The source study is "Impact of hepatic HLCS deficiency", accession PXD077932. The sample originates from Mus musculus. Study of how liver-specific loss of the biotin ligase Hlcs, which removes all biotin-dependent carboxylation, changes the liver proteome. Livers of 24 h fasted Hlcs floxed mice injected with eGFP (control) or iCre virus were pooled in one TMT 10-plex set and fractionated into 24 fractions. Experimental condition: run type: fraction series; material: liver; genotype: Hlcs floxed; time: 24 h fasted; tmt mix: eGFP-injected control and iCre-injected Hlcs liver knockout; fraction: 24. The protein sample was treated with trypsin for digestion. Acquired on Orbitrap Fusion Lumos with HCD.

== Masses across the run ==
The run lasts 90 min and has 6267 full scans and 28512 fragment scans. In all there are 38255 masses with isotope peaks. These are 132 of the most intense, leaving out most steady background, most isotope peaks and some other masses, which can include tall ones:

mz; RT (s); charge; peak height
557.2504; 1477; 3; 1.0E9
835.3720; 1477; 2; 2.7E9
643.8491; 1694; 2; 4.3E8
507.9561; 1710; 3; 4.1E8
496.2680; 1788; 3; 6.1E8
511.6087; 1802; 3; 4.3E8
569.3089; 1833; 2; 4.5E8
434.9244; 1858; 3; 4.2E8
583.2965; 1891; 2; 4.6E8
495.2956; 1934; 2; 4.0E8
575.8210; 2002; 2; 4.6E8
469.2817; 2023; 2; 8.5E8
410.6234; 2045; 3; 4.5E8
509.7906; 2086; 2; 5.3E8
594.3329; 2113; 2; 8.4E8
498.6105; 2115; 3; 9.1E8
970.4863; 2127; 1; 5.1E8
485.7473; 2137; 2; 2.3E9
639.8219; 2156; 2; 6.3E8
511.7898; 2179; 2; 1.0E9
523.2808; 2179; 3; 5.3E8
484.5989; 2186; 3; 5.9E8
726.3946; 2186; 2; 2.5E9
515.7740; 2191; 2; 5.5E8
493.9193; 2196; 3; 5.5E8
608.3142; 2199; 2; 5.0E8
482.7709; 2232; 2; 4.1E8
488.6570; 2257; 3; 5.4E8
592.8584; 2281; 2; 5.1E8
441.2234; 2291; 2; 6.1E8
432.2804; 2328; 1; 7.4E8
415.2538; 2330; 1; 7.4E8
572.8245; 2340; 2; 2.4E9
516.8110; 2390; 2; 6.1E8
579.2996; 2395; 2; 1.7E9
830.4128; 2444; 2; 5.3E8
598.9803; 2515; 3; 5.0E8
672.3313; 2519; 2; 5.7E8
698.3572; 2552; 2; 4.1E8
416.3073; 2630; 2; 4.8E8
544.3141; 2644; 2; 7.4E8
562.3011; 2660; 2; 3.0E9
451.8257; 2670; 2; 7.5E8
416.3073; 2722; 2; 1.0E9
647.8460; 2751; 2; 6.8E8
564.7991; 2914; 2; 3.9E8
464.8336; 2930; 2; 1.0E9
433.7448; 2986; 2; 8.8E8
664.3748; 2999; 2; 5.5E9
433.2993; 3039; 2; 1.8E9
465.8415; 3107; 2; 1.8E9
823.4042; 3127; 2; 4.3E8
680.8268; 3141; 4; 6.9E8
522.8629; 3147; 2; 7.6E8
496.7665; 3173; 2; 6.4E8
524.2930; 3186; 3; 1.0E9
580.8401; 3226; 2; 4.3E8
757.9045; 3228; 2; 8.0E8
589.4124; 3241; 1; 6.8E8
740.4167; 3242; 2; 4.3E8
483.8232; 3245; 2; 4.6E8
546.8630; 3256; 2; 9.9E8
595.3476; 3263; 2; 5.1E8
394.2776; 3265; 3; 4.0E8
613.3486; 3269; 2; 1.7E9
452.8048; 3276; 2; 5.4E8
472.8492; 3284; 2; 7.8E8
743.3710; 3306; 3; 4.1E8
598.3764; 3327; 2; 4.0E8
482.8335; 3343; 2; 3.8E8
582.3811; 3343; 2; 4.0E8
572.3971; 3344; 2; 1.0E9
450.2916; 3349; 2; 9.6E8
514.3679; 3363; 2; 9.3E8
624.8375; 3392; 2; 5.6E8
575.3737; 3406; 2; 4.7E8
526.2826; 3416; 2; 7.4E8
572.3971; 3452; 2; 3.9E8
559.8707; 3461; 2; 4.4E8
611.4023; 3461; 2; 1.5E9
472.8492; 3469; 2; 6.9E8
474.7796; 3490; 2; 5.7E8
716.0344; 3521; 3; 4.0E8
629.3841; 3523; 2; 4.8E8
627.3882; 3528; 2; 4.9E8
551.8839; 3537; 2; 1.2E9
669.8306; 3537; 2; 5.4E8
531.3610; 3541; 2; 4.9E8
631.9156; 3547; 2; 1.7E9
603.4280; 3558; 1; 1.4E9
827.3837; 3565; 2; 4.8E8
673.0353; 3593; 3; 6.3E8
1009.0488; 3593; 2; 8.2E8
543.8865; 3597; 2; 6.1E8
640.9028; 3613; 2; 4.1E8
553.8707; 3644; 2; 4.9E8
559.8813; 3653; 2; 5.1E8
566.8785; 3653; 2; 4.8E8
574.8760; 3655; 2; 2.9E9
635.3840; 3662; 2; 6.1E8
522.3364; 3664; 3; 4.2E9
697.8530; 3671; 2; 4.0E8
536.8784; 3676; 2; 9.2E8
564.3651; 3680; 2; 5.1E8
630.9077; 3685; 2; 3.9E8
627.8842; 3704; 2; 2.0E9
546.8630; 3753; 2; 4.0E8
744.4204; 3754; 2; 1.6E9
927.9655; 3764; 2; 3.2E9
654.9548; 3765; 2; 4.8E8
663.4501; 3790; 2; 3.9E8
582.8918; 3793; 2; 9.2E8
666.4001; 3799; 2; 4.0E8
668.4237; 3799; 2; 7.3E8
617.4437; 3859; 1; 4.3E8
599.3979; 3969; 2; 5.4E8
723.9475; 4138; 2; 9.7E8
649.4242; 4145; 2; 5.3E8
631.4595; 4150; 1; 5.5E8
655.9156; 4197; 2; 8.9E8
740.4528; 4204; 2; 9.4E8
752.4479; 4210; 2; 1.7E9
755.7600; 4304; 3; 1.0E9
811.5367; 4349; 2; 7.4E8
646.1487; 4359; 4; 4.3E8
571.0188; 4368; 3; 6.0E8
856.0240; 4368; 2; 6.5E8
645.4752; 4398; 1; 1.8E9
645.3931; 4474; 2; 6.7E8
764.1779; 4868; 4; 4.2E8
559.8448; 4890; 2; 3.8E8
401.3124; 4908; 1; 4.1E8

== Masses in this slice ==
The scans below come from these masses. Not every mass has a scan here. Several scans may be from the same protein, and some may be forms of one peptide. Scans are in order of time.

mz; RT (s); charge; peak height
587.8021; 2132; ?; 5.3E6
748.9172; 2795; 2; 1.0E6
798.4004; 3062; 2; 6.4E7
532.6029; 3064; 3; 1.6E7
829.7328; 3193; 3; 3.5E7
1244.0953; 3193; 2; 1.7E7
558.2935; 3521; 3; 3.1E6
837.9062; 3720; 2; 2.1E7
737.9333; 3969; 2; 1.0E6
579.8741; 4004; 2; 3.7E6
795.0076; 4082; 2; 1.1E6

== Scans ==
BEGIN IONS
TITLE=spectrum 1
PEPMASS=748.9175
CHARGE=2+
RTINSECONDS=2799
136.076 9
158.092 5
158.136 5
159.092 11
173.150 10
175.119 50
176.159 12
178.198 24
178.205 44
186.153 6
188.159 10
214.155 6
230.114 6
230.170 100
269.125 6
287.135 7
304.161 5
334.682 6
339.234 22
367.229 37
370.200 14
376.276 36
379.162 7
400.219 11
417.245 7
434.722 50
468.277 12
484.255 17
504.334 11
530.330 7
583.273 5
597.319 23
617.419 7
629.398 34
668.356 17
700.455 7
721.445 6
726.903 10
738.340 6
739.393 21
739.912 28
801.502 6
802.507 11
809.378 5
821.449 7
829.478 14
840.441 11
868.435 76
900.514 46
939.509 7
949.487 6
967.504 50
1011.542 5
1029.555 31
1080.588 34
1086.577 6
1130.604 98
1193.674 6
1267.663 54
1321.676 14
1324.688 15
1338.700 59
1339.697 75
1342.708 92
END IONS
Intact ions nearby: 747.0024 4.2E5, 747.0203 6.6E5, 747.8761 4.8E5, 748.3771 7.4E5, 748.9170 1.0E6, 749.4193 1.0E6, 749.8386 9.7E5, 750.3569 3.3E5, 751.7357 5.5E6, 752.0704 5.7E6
Matches:
* [TMT6plex]-HTEAAEVLLER | 0.99
Source protein: 3-hydroxyisobutyryl-CoA hydrolase, mitochondrial (Hibch, Q8QZS1)
Peak assignments:
- 230.170: intact tag
- 1130.604: y10
- 868.435: b6
- 175.119: y1
- 434.722: b6(2+)
- 967.504: b7
- 900.514: y8
- 367.229: b1
- 1080.588: b8
- 629.398: y5
- 1029.555: y9
- 739.912: precursor-H2O(2+)
- 597.319: b3
- 339.234: a1
- 739.393: b5
- 484.255: b7(2+)
- 668.356: b4
- 829.478: y7
- 370.200: b5(2+)
- 468.277: b2
- 840.441: a6
- 400.219: y3-NH3
- 287.135: y2-NH3
- 530.330: y4
- 417.245: y3
- 939.509: a7
- 1193.674: b9
- 949.487: b7-H2O
- 304.161: y2
- 158.092: y1-NH3
- 1011.542: y9-H2O

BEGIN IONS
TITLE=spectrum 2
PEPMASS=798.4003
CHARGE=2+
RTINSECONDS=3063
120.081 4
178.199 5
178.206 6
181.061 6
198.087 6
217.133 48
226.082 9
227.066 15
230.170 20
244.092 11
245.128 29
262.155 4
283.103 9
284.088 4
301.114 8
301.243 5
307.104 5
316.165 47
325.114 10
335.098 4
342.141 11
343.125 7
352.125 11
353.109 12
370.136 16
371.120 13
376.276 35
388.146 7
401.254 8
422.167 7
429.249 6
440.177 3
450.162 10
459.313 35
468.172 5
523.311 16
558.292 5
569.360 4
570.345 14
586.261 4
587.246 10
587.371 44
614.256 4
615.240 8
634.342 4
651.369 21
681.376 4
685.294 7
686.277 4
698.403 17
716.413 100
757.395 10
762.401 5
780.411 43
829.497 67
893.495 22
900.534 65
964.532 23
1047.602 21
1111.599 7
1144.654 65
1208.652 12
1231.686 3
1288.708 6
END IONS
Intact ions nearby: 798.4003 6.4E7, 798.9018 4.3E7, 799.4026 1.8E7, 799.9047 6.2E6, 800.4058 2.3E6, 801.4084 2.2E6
Matches:
* QDGSPFAIEQM[Oxidation]K[TMT6plex] | 0.99
Source protein: 3-hydroxyisobutyryl-CoA hydrolase, mitochondrial (Hibch, Q8QZS1)
Peak assignments:
- 716.413: y4-CH4SO
- 829.497: y5-CH4SO
- 1144.654: y8-CH4SO
- 900.534: y6-CH4SO
- 316.165: PFA internal
- 587.371: y3-CH4SO
- 780.411: y4
- 459.313: y2-CH4SO
- 376.276: y1
- 964.532: y6
- 893.495: y5
- 1047.602: y7-CH4SO
- 651.369: y3
- 230.170: intact tag
- 523.311: y2
- 370.136: b4-H2O
- 227.066: b2-NH3
- 371.120: b4-NH3
- 1208.652: y8
- 244.092: b2
- 226.082: b2-H2O
- 283.103: b3-H2O
- 301.114: b3
- 615.240: b6-NH3
- 1111.599: y7
- 388.146: b4
- 685.294: b7-H2O
- 429.249: PFAI internal
- 1288.708: y10-CH4SO
- 762.401: y4-H2O
- 468.172: b5-NH3
- 558.292: PFAIE internal
- 284.088: b3-NH3
- 686.277: b7-NH3
- 120.081: immonium F
- 614.256: b6-H2O
- 634.342: y3-NH3
- 1231.686: y9-CH4SO

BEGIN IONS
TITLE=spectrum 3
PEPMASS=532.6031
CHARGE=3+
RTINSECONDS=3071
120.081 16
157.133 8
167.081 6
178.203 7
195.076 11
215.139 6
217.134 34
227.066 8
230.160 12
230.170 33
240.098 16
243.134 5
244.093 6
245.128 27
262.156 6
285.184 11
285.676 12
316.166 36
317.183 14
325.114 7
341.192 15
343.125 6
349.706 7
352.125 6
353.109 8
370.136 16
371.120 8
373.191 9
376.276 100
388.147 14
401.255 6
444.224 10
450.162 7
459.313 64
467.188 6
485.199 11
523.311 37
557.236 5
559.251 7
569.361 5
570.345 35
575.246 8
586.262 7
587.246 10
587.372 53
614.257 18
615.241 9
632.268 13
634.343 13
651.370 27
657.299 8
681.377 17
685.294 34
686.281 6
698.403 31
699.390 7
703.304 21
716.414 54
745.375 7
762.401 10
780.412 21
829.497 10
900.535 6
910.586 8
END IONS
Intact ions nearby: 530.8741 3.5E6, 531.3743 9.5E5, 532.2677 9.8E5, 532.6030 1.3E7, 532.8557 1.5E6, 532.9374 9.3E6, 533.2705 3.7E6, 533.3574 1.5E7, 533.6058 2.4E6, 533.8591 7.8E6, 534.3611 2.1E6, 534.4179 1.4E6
The same neutral mass as scan 2, at another charge and at about the same time. Shared peaks include that scan's b2, b4, y1, y2, y3 and y4.
Matches:
* QDGSPFAIEQM[Oxidation]K[TMT6plex] | 0.99
Source protein: 3-hydroxyisobutyryl-CoA hydrolase, mitochondrial (Hibch, Q8QZS1)
Peak assignments:
- 376.276: y1
- 459.313: y2-CH4SO
- 716.414: y4-CH4SO
- 587.372: y3-CH4SO
- 523.311: y2
- 316.166: PFA internal
- 685.294: b7-H2O
- 230.170: intact tag
- 651.370: y3
- 703.304: b7
- 780.412: y4
- 614.257: b6-H2O
- 370.136: b4-H2O
- 120.081: immonium F
- 388.147: b4
- 632.268: b6
- 634.343: y3-NH3
- 230.160: y2-CH4SO(2+)
- 485.199: b5
- 829.497: y5-CH4SO
- 762.401: y4-H2O
- 615.241: b6-NH3
- 371.120: b4-NH3
- 227.066: b2-NH3
- 262.156: y2(2+)
- 686.281: b7-NH3
- 900.535: y6-CH4SO
- 244.093: b2
- 467.188: b5-H2O

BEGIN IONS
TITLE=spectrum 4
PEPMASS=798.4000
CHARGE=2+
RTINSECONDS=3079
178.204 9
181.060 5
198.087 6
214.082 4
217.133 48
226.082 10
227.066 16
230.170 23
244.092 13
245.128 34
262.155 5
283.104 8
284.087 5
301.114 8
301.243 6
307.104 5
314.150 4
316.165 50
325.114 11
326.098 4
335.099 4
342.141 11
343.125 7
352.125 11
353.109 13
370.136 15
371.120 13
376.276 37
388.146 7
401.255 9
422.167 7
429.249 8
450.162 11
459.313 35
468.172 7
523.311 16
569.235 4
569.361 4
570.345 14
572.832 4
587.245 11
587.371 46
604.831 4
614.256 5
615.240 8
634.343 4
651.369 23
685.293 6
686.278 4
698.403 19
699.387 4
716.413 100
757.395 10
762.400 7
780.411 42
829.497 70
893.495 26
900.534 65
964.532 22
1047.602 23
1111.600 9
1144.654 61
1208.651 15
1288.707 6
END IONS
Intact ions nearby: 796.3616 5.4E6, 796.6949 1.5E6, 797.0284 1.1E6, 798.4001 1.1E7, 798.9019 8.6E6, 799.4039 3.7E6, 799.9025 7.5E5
The same precursor as scan 2 and at about the same time. The peaks in common include scan 2's y1, y2, y3, y4, y5, y6, y7 and y8.
Matches:
* QDGSPFAIEQM[Oxidation]K[TMT6plex] | 0.99
Source protein: 3-hydroxyisobutyryl-CoA hydrolase, mitochondrial (Hibch, Q8QZS1)
Peak assignments:
- 716.413: y4-CH4SO
- 829.497: y5-CH4SO
- 900.534: y6-CH4SO
- 1144.654: y8-CH4SO
- 316.165: PFA internal
- 587.371: y3-CH4SO
- 780.411: y4
- 376.276: y1
- 459.313: y2-CH4SO
- 893.495: y5
- 651.369: y3
- 1047.602: y7-CH4SO
- 230.170: intact tag
- 964.532: y6
- 523.311: y2
- 227.066: b2-NH3
- 370.136: b4-H2O
- 1208.651: y8
- 371.120: b4-NH3
- 244.092: b2
- 226.082: b2-H2O
- 1111.600: y7
- 615.240: b6-NH3
- 283.104: b3-H2O
- 429.249: PFAI internal
- 301.114: b3
- 388.146: b4
- 762.400: y4-H2O
- 468.172: b5-NH3
- 1288.707: y10-CH4SO
- 685.293: b7-H2O
- 614.256: b6-H2O
- 284.087: b3-NH3
- 634.343: y3-NH3
- 686.278: b7-NH3
- 572.832: y8-CH4SO(2+)
- 604.831: y8(2+)

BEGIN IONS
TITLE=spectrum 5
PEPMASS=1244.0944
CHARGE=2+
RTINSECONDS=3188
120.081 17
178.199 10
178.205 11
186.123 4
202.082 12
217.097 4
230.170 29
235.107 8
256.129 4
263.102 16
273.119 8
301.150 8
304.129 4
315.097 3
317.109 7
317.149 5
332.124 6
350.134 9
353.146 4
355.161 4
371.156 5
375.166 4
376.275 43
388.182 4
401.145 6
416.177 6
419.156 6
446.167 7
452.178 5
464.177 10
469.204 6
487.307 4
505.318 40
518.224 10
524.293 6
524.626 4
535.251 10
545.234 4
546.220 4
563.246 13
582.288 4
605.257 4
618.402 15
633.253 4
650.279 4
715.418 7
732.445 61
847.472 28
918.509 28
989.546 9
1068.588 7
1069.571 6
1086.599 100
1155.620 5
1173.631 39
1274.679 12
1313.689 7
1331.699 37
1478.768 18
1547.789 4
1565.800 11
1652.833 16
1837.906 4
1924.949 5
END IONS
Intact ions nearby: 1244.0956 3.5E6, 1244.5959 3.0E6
Matches:
* FDSNVSGQSSFGTSPAADNIEK[TMT6plex] | 0.99
Source protein: OCIA domain-containing protein 1 (Ociad1, Q9CRD0)
Peak assignments:
- 1086.599: y8
- 732.445: y4
- 376.275: y1
- 505.318: y2
- 1173.631: y9
- 1331.699: y11
- 230.170: intact tag
- 918.509: y6
- 847.472: y5
- 1478.768: y12
- 120.081: immonium F
- 263.102: b2
- 1652.833: y14
- 618.402: y3
- 563.246: b5
- 202.082: SN internal
- 1274.679: y10
- 1565.800: y13
- 464.177: b4
- 535.251: a5
- 350.134: b3
- 989.546: y7
- 235.107: a2
- 301.150: SNV internal
- 273.119: SGQ internal
- 317.109: DSN internal
- 446.167: b4-H2O
- 1313.689: y11-H2O
- 715.418: y4-NH3
- 1068.588: y8-H2O
- 1069.571: y8-NH3
- 332.124: b3-H2O
- 416.177: DSNV internal
- 469.204: PAADN internal
- 1155.620: y9-H2O
- 1924.949: y17
- 256.129: SPA internal
- 633.253: b6-NH3
- 355.161: PAAD internal
- 546.220: b5-NH3
- 1837.906: y16
- 650.279: b6
- 582.288: PAADNI internal
- 1547.789: y13-H2O
- 388.182: SNVS internal
- 545.234: b5-H2O
- 487.307: y2-H2O

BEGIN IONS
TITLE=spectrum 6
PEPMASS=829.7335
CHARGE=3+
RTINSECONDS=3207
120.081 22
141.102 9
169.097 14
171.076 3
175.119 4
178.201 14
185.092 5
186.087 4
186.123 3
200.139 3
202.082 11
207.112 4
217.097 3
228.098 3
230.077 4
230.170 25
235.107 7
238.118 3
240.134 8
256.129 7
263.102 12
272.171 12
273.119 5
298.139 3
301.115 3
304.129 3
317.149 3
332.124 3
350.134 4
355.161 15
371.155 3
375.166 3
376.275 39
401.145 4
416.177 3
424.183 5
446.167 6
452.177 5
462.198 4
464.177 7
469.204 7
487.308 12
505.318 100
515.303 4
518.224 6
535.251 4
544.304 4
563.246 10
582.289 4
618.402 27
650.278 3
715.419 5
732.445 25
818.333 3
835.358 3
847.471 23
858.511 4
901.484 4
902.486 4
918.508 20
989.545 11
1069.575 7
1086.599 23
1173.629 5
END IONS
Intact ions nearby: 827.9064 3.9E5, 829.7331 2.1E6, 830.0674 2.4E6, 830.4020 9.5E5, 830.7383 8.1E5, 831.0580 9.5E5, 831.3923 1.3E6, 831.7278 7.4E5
The same neutral mass as scan 5, at another charge and at about the same time. The peaks in common include that scan's y2, y3, y4, y5, y6, y7, y8 and y9.
Matches:
* FDSNVSGQSSFGTSPAADNIEK[TMT6plex] | 0.99
Source protein: OCIA domain-containing protein 1 (Ociad1, Q9CRD0)
Peak assignments:
- 505.318: y2
- 376.275: y1
- 618.402: y3
- 230.170: intact tag
- 732.445: y4
- 847.471: y5
- 1086.599: y8
- 120.081: immonium F
- 918.508: y6
- 355.161: PAAD internal
- 169.097: PA internal
- 487.308: y2-H2O
- 263.102: b2
- 989.545: y7
- 202.082: SN internal
- 563.246: b5
- 141.102: PA-CO internal
- 240.134: PAA internal
- 256.129: SPA internal
- 469.204: PAADN internal
- 1069.575: y8-NH3
- 464.177: b4
- 235.107: a2
- 446.167: b4-H2O
- 273.119: SGQ internal
- 1173.629: y9
- 715.419: y4-NH3
- 185.092: SP internal
- 535.251: a5
- 902.486: y6-NH3 iso1
- 350.134: b3
- 901.484: y6-NH3
- 582.289: PAADNI internal
- 230.077: DN internal
- 186.087: GQ internal
- 416.177: DSNV internal
- 650.278: b6
- 835.358: b8
- 238.118: SPA-H2O internal
- 332.124: b3-H2O
- 818.333: b8-NH3
- 301.115: ADN internal

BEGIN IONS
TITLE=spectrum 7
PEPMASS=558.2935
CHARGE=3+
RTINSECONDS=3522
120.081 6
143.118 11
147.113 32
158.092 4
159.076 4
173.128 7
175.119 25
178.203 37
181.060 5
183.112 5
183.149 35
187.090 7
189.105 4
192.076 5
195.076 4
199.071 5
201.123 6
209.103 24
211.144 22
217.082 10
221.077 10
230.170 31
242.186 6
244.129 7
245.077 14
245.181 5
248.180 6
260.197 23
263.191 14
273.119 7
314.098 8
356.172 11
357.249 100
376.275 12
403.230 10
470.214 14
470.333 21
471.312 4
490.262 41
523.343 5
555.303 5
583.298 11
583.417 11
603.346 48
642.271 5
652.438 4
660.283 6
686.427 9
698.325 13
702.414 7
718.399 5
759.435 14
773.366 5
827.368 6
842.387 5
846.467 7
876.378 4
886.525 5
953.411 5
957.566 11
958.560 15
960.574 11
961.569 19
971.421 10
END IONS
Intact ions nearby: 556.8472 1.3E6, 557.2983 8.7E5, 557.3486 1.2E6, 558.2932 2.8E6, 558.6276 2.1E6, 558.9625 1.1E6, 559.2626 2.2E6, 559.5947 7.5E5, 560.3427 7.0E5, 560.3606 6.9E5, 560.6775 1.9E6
Matches: no confident match

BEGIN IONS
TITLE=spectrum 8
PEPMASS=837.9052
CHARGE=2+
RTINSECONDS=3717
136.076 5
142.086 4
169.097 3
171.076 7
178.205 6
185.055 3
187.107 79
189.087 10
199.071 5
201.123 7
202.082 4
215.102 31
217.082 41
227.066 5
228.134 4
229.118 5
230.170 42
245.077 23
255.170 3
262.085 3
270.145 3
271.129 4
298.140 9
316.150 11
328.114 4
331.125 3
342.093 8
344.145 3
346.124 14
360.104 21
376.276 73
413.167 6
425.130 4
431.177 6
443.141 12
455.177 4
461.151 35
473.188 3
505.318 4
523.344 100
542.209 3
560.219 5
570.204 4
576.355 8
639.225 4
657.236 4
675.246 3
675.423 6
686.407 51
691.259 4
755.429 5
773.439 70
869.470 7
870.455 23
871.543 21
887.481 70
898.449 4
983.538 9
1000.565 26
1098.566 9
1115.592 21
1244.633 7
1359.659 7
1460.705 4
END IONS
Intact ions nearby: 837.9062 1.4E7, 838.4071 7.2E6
Matches:
* DVTDEDLNSYFK[TMT6plex] | 0.99
Source protein: 3-hydroxyisobutyryl-CoA hydrolase, mitochondrial (Hibch, Q8QZS1)
Peak assignments:
- 523.344: y2
- 187.107: a2
- 376.276: y1
- 773.439: y4
- 887.481: y5
- 686.407: y3
- 230.170: intact tag
- 217.082: TD internal
- 461.151: TDED internal
- 215.102: b2
- 1000.565: y6
- 870.455: y5-NH3
- 245.077: DE internal
- 360.104: DED internal
- 1115.592: y7
- 346.124: TDE internal
- 316.150: b3
- 189.087: TD-CO internal
- 983.538: y6-NH3
- 298.140: b3-H2O
- 1098.566: y7-NH3
- 342.093: DED-H2O internal
- 1359.659: y9
- 1244.633: y8
- 201.123: VT internal
- 869.470: y5-H2O
- 431.177: b4
- 413.167: b4-H2O
- 199.071: TD-H2O internal
- 560.219: b5
- 229.118: DL internal
- 755.429: y4-H2O
- 136.076: immonium Y
- 227.066: DE-H2O internal
- 328.114: TDE-H2O internal
- 202.082: NS internal
- 657.236: b6-H2O
- 228.134: LN internal
- 1460.705: y10
- 675.246: b6
- 473.188: DEDL internal
- 542.209: b5-H2O

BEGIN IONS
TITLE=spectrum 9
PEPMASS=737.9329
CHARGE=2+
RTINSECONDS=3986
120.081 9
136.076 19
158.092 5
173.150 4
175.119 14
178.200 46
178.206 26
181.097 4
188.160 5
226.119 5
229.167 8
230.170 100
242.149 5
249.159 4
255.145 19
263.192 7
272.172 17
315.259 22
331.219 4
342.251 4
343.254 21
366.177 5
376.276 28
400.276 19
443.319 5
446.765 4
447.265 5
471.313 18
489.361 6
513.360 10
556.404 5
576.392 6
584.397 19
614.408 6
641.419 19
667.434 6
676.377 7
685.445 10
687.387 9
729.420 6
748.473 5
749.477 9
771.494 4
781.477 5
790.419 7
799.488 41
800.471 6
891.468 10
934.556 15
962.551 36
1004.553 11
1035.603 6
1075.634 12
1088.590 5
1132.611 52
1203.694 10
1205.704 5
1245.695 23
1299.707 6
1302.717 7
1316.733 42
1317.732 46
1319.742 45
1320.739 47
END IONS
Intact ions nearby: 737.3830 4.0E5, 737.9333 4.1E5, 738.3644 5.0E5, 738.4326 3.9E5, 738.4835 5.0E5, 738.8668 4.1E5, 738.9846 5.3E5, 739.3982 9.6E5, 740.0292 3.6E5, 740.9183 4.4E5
Matches:
* [TMT6plex]-LGALTNYLQPR | 0.99
Source protein: Transport and Golgi organization 2 homolog (Tango2, P54797)
Peak assignments:
- 230.170: intact tag
- 1132.611: y10
- 799.488: b6
- 962.551: b7
- 315.259: a1
- 343.254: b1
- 136.076: immonium Y
- 400.276: b2
- 255.145: y2-NH3
- 584.397: b4
- 471.313: b3
- 272.172: y2
- 934.556: a7
- 175.119: y1
- 1075.634: b8
- 1004.553: y8
- 685.445: b5
- 891.468: y7
- 1203.694: b9
- 790.419: y6
- 676.377: y5
- 729.420: precursor-NH3(2+)
- 667.434: b5-H2O
- 158.092: y1-NH3
- 443.319: a3
- 556.404: a4
- 781.477: b6-H2O
- 242.149: GAL internal
- 771.494: a6

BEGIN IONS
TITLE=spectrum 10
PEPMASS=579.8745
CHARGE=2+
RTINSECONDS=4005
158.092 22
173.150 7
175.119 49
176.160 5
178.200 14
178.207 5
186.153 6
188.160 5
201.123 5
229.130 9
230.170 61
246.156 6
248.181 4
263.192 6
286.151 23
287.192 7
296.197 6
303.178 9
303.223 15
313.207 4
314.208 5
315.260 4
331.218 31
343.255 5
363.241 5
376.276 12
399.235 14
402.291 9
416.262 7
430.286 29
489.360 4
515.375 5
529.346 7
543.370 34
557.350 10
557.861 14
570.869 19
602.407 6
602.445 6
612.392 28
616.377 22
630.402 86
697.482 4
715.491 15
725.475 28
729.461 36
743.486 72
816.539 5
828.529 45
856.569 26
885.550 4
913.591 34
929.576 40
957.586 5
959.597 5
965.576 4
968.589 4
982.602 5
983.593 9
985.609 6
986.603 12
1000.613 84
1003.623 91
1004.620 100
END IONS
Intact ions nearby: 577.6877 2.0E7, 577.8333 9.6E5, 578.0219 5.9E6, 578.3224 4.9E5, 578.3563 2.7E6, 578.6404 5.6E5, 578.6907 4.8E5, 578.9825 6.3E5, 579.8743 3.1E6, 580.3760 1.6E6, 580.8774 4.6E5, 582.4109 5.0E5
Matches:
* [TMT6plex]-TLVSLLGAR | 0.50
* [TMT6plex]-TVLSLLGAR | 0.45
Source protein: Serine/threonine-protein kinase Nek10 (Nek10, Q3UGM2), if the peptide is right
Peak assignments under the best match:
- 630.402: b4
- 743.486: b5
- 230.170: intact tag
- 175.119: y1
- 828.529: y8
- 543.370: b3
- 913.591: b7
- 331.218: b1
- 725.475: b5-H2O
- 612.392: b4-H2O
- 856.569: b6
- 286.151: y3-NH3
- 158.092: y1-NH3
- 616.377: y6
- 570.869: precursor-H2O(2+)
- 303.223: a1
- 715.491: a5
- 399.235: y4-NH3
- 303.178: y3
- 229.130: y2-NH3
- 416.262: y4
- 529.346: y5
- 602.407: a4
- 246.156: y2
- 296.197: SLL-H2O internal
- 314.208: SLL internal
- 201.123: SL internal
- 515.375: a3

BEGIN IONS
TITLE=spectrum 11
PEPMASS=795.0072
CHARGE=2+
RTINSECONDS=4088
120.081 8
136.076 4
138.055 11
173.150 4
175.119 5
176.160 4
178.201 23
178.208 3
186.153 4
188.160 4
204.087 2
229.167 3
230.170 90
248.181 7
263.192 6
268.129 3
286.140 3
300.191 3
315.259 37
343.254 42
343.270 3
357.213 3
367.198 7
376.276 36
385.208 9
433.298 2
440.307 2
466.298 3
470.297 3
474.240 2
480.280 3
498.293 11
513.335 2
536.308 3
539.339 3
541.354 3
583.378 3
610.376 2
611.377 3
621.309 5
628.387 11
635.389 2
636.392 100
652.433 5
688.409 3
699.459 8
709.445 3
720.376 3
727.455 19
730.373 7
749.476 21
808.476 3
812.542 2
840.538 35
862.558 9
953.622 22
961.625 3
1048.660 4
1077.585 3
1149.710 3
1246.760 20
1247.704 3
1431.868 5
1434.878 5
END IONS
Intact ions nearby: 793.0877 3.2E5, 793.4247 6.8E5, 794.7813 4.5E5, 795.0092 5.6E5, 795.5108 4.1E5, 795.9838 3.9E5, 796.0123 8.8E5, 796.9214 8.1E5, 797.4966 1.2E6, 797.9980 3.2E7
Matches:
* [TMT6plex]-LPTSVLLPYK[TMT6plex] | 0.99
Source protein: MMS19 nucleotide excision repair protein homolog (Mms19, Q9D071)
Peak assignments:
- 636.392: y3
- 230.170: intact tag
- 343.254: b1
- 315.259: a1
- 376.276: y1
- 840.538: b6
- 953.622: b7
- 749.476: y4
- 1246.760: y9
- 727.455: b5
- 498.293: PTSVL internal
- 628.387: b4
- 385.208: PTSV internal
- 862.558: y5
- 699.459: a5
- 1048.660: y7
- 136.076: immonium Y
- 961.625: y6
- 539.339: y2
- 709.445: b5-H2O
- 611.377: PTSVLL internal
- 286.140: PTS internal
- 268.129: PTS-H2O internal
- 300.191: SVL internal
- 1149.710: y8
- 541.354: b3
- 610.376: b4-H2O
- 812.542: a6
- 440.307: b2

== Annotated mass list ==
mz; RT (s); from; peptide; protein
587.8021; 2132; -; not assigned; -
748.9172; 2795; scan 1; [TMT6plex]-HTEAAEVLLER; Hibch
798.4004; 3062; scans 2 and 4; QDGSPFAIEQM[Oxidation]K[TMT6plex]; Hibch
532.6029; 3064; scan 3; QDGSPFAIEQM[Oxidation]K[TMT6plex]; Hibch
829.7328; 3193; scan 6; FDSNVSGQSSFGTSPAADNIEK[TMT6plex]; Ociad1
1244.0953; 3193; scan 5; FDSNVSGQSSFGTSPAADNIEK[TMT6plex]; Ociad1
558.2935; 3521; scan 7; not assigned; -
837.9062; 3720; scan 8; DVTDEDLNSYFK[TMT6plex]; Hibch
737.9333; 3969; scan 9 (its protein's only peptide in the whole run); [TMT6plex]-LGALTNYLQPR; Tango2 (rests on one peptide)
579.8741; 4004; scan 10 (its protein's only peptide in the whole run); [TMT6plex]-TLVSLLGAR (uncertain); Nek10, if the peptide is right (rests on one peptide)
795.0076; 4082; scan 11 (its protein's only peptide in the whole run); [TMT6plex]-LPTSVLLPYK[TMT6plex]; Mms19 (rests on one peptide)

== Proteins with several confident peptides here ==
- Scans 1, 2, 3, 4 and 8: 3 peptides of 3-hydroxyisobutyryl-CoA hydrolase, mitochondrial (Hibch, Q8QZS1). These scans cover residues 31-41, 285-296 and 365-376 of its 385 residues.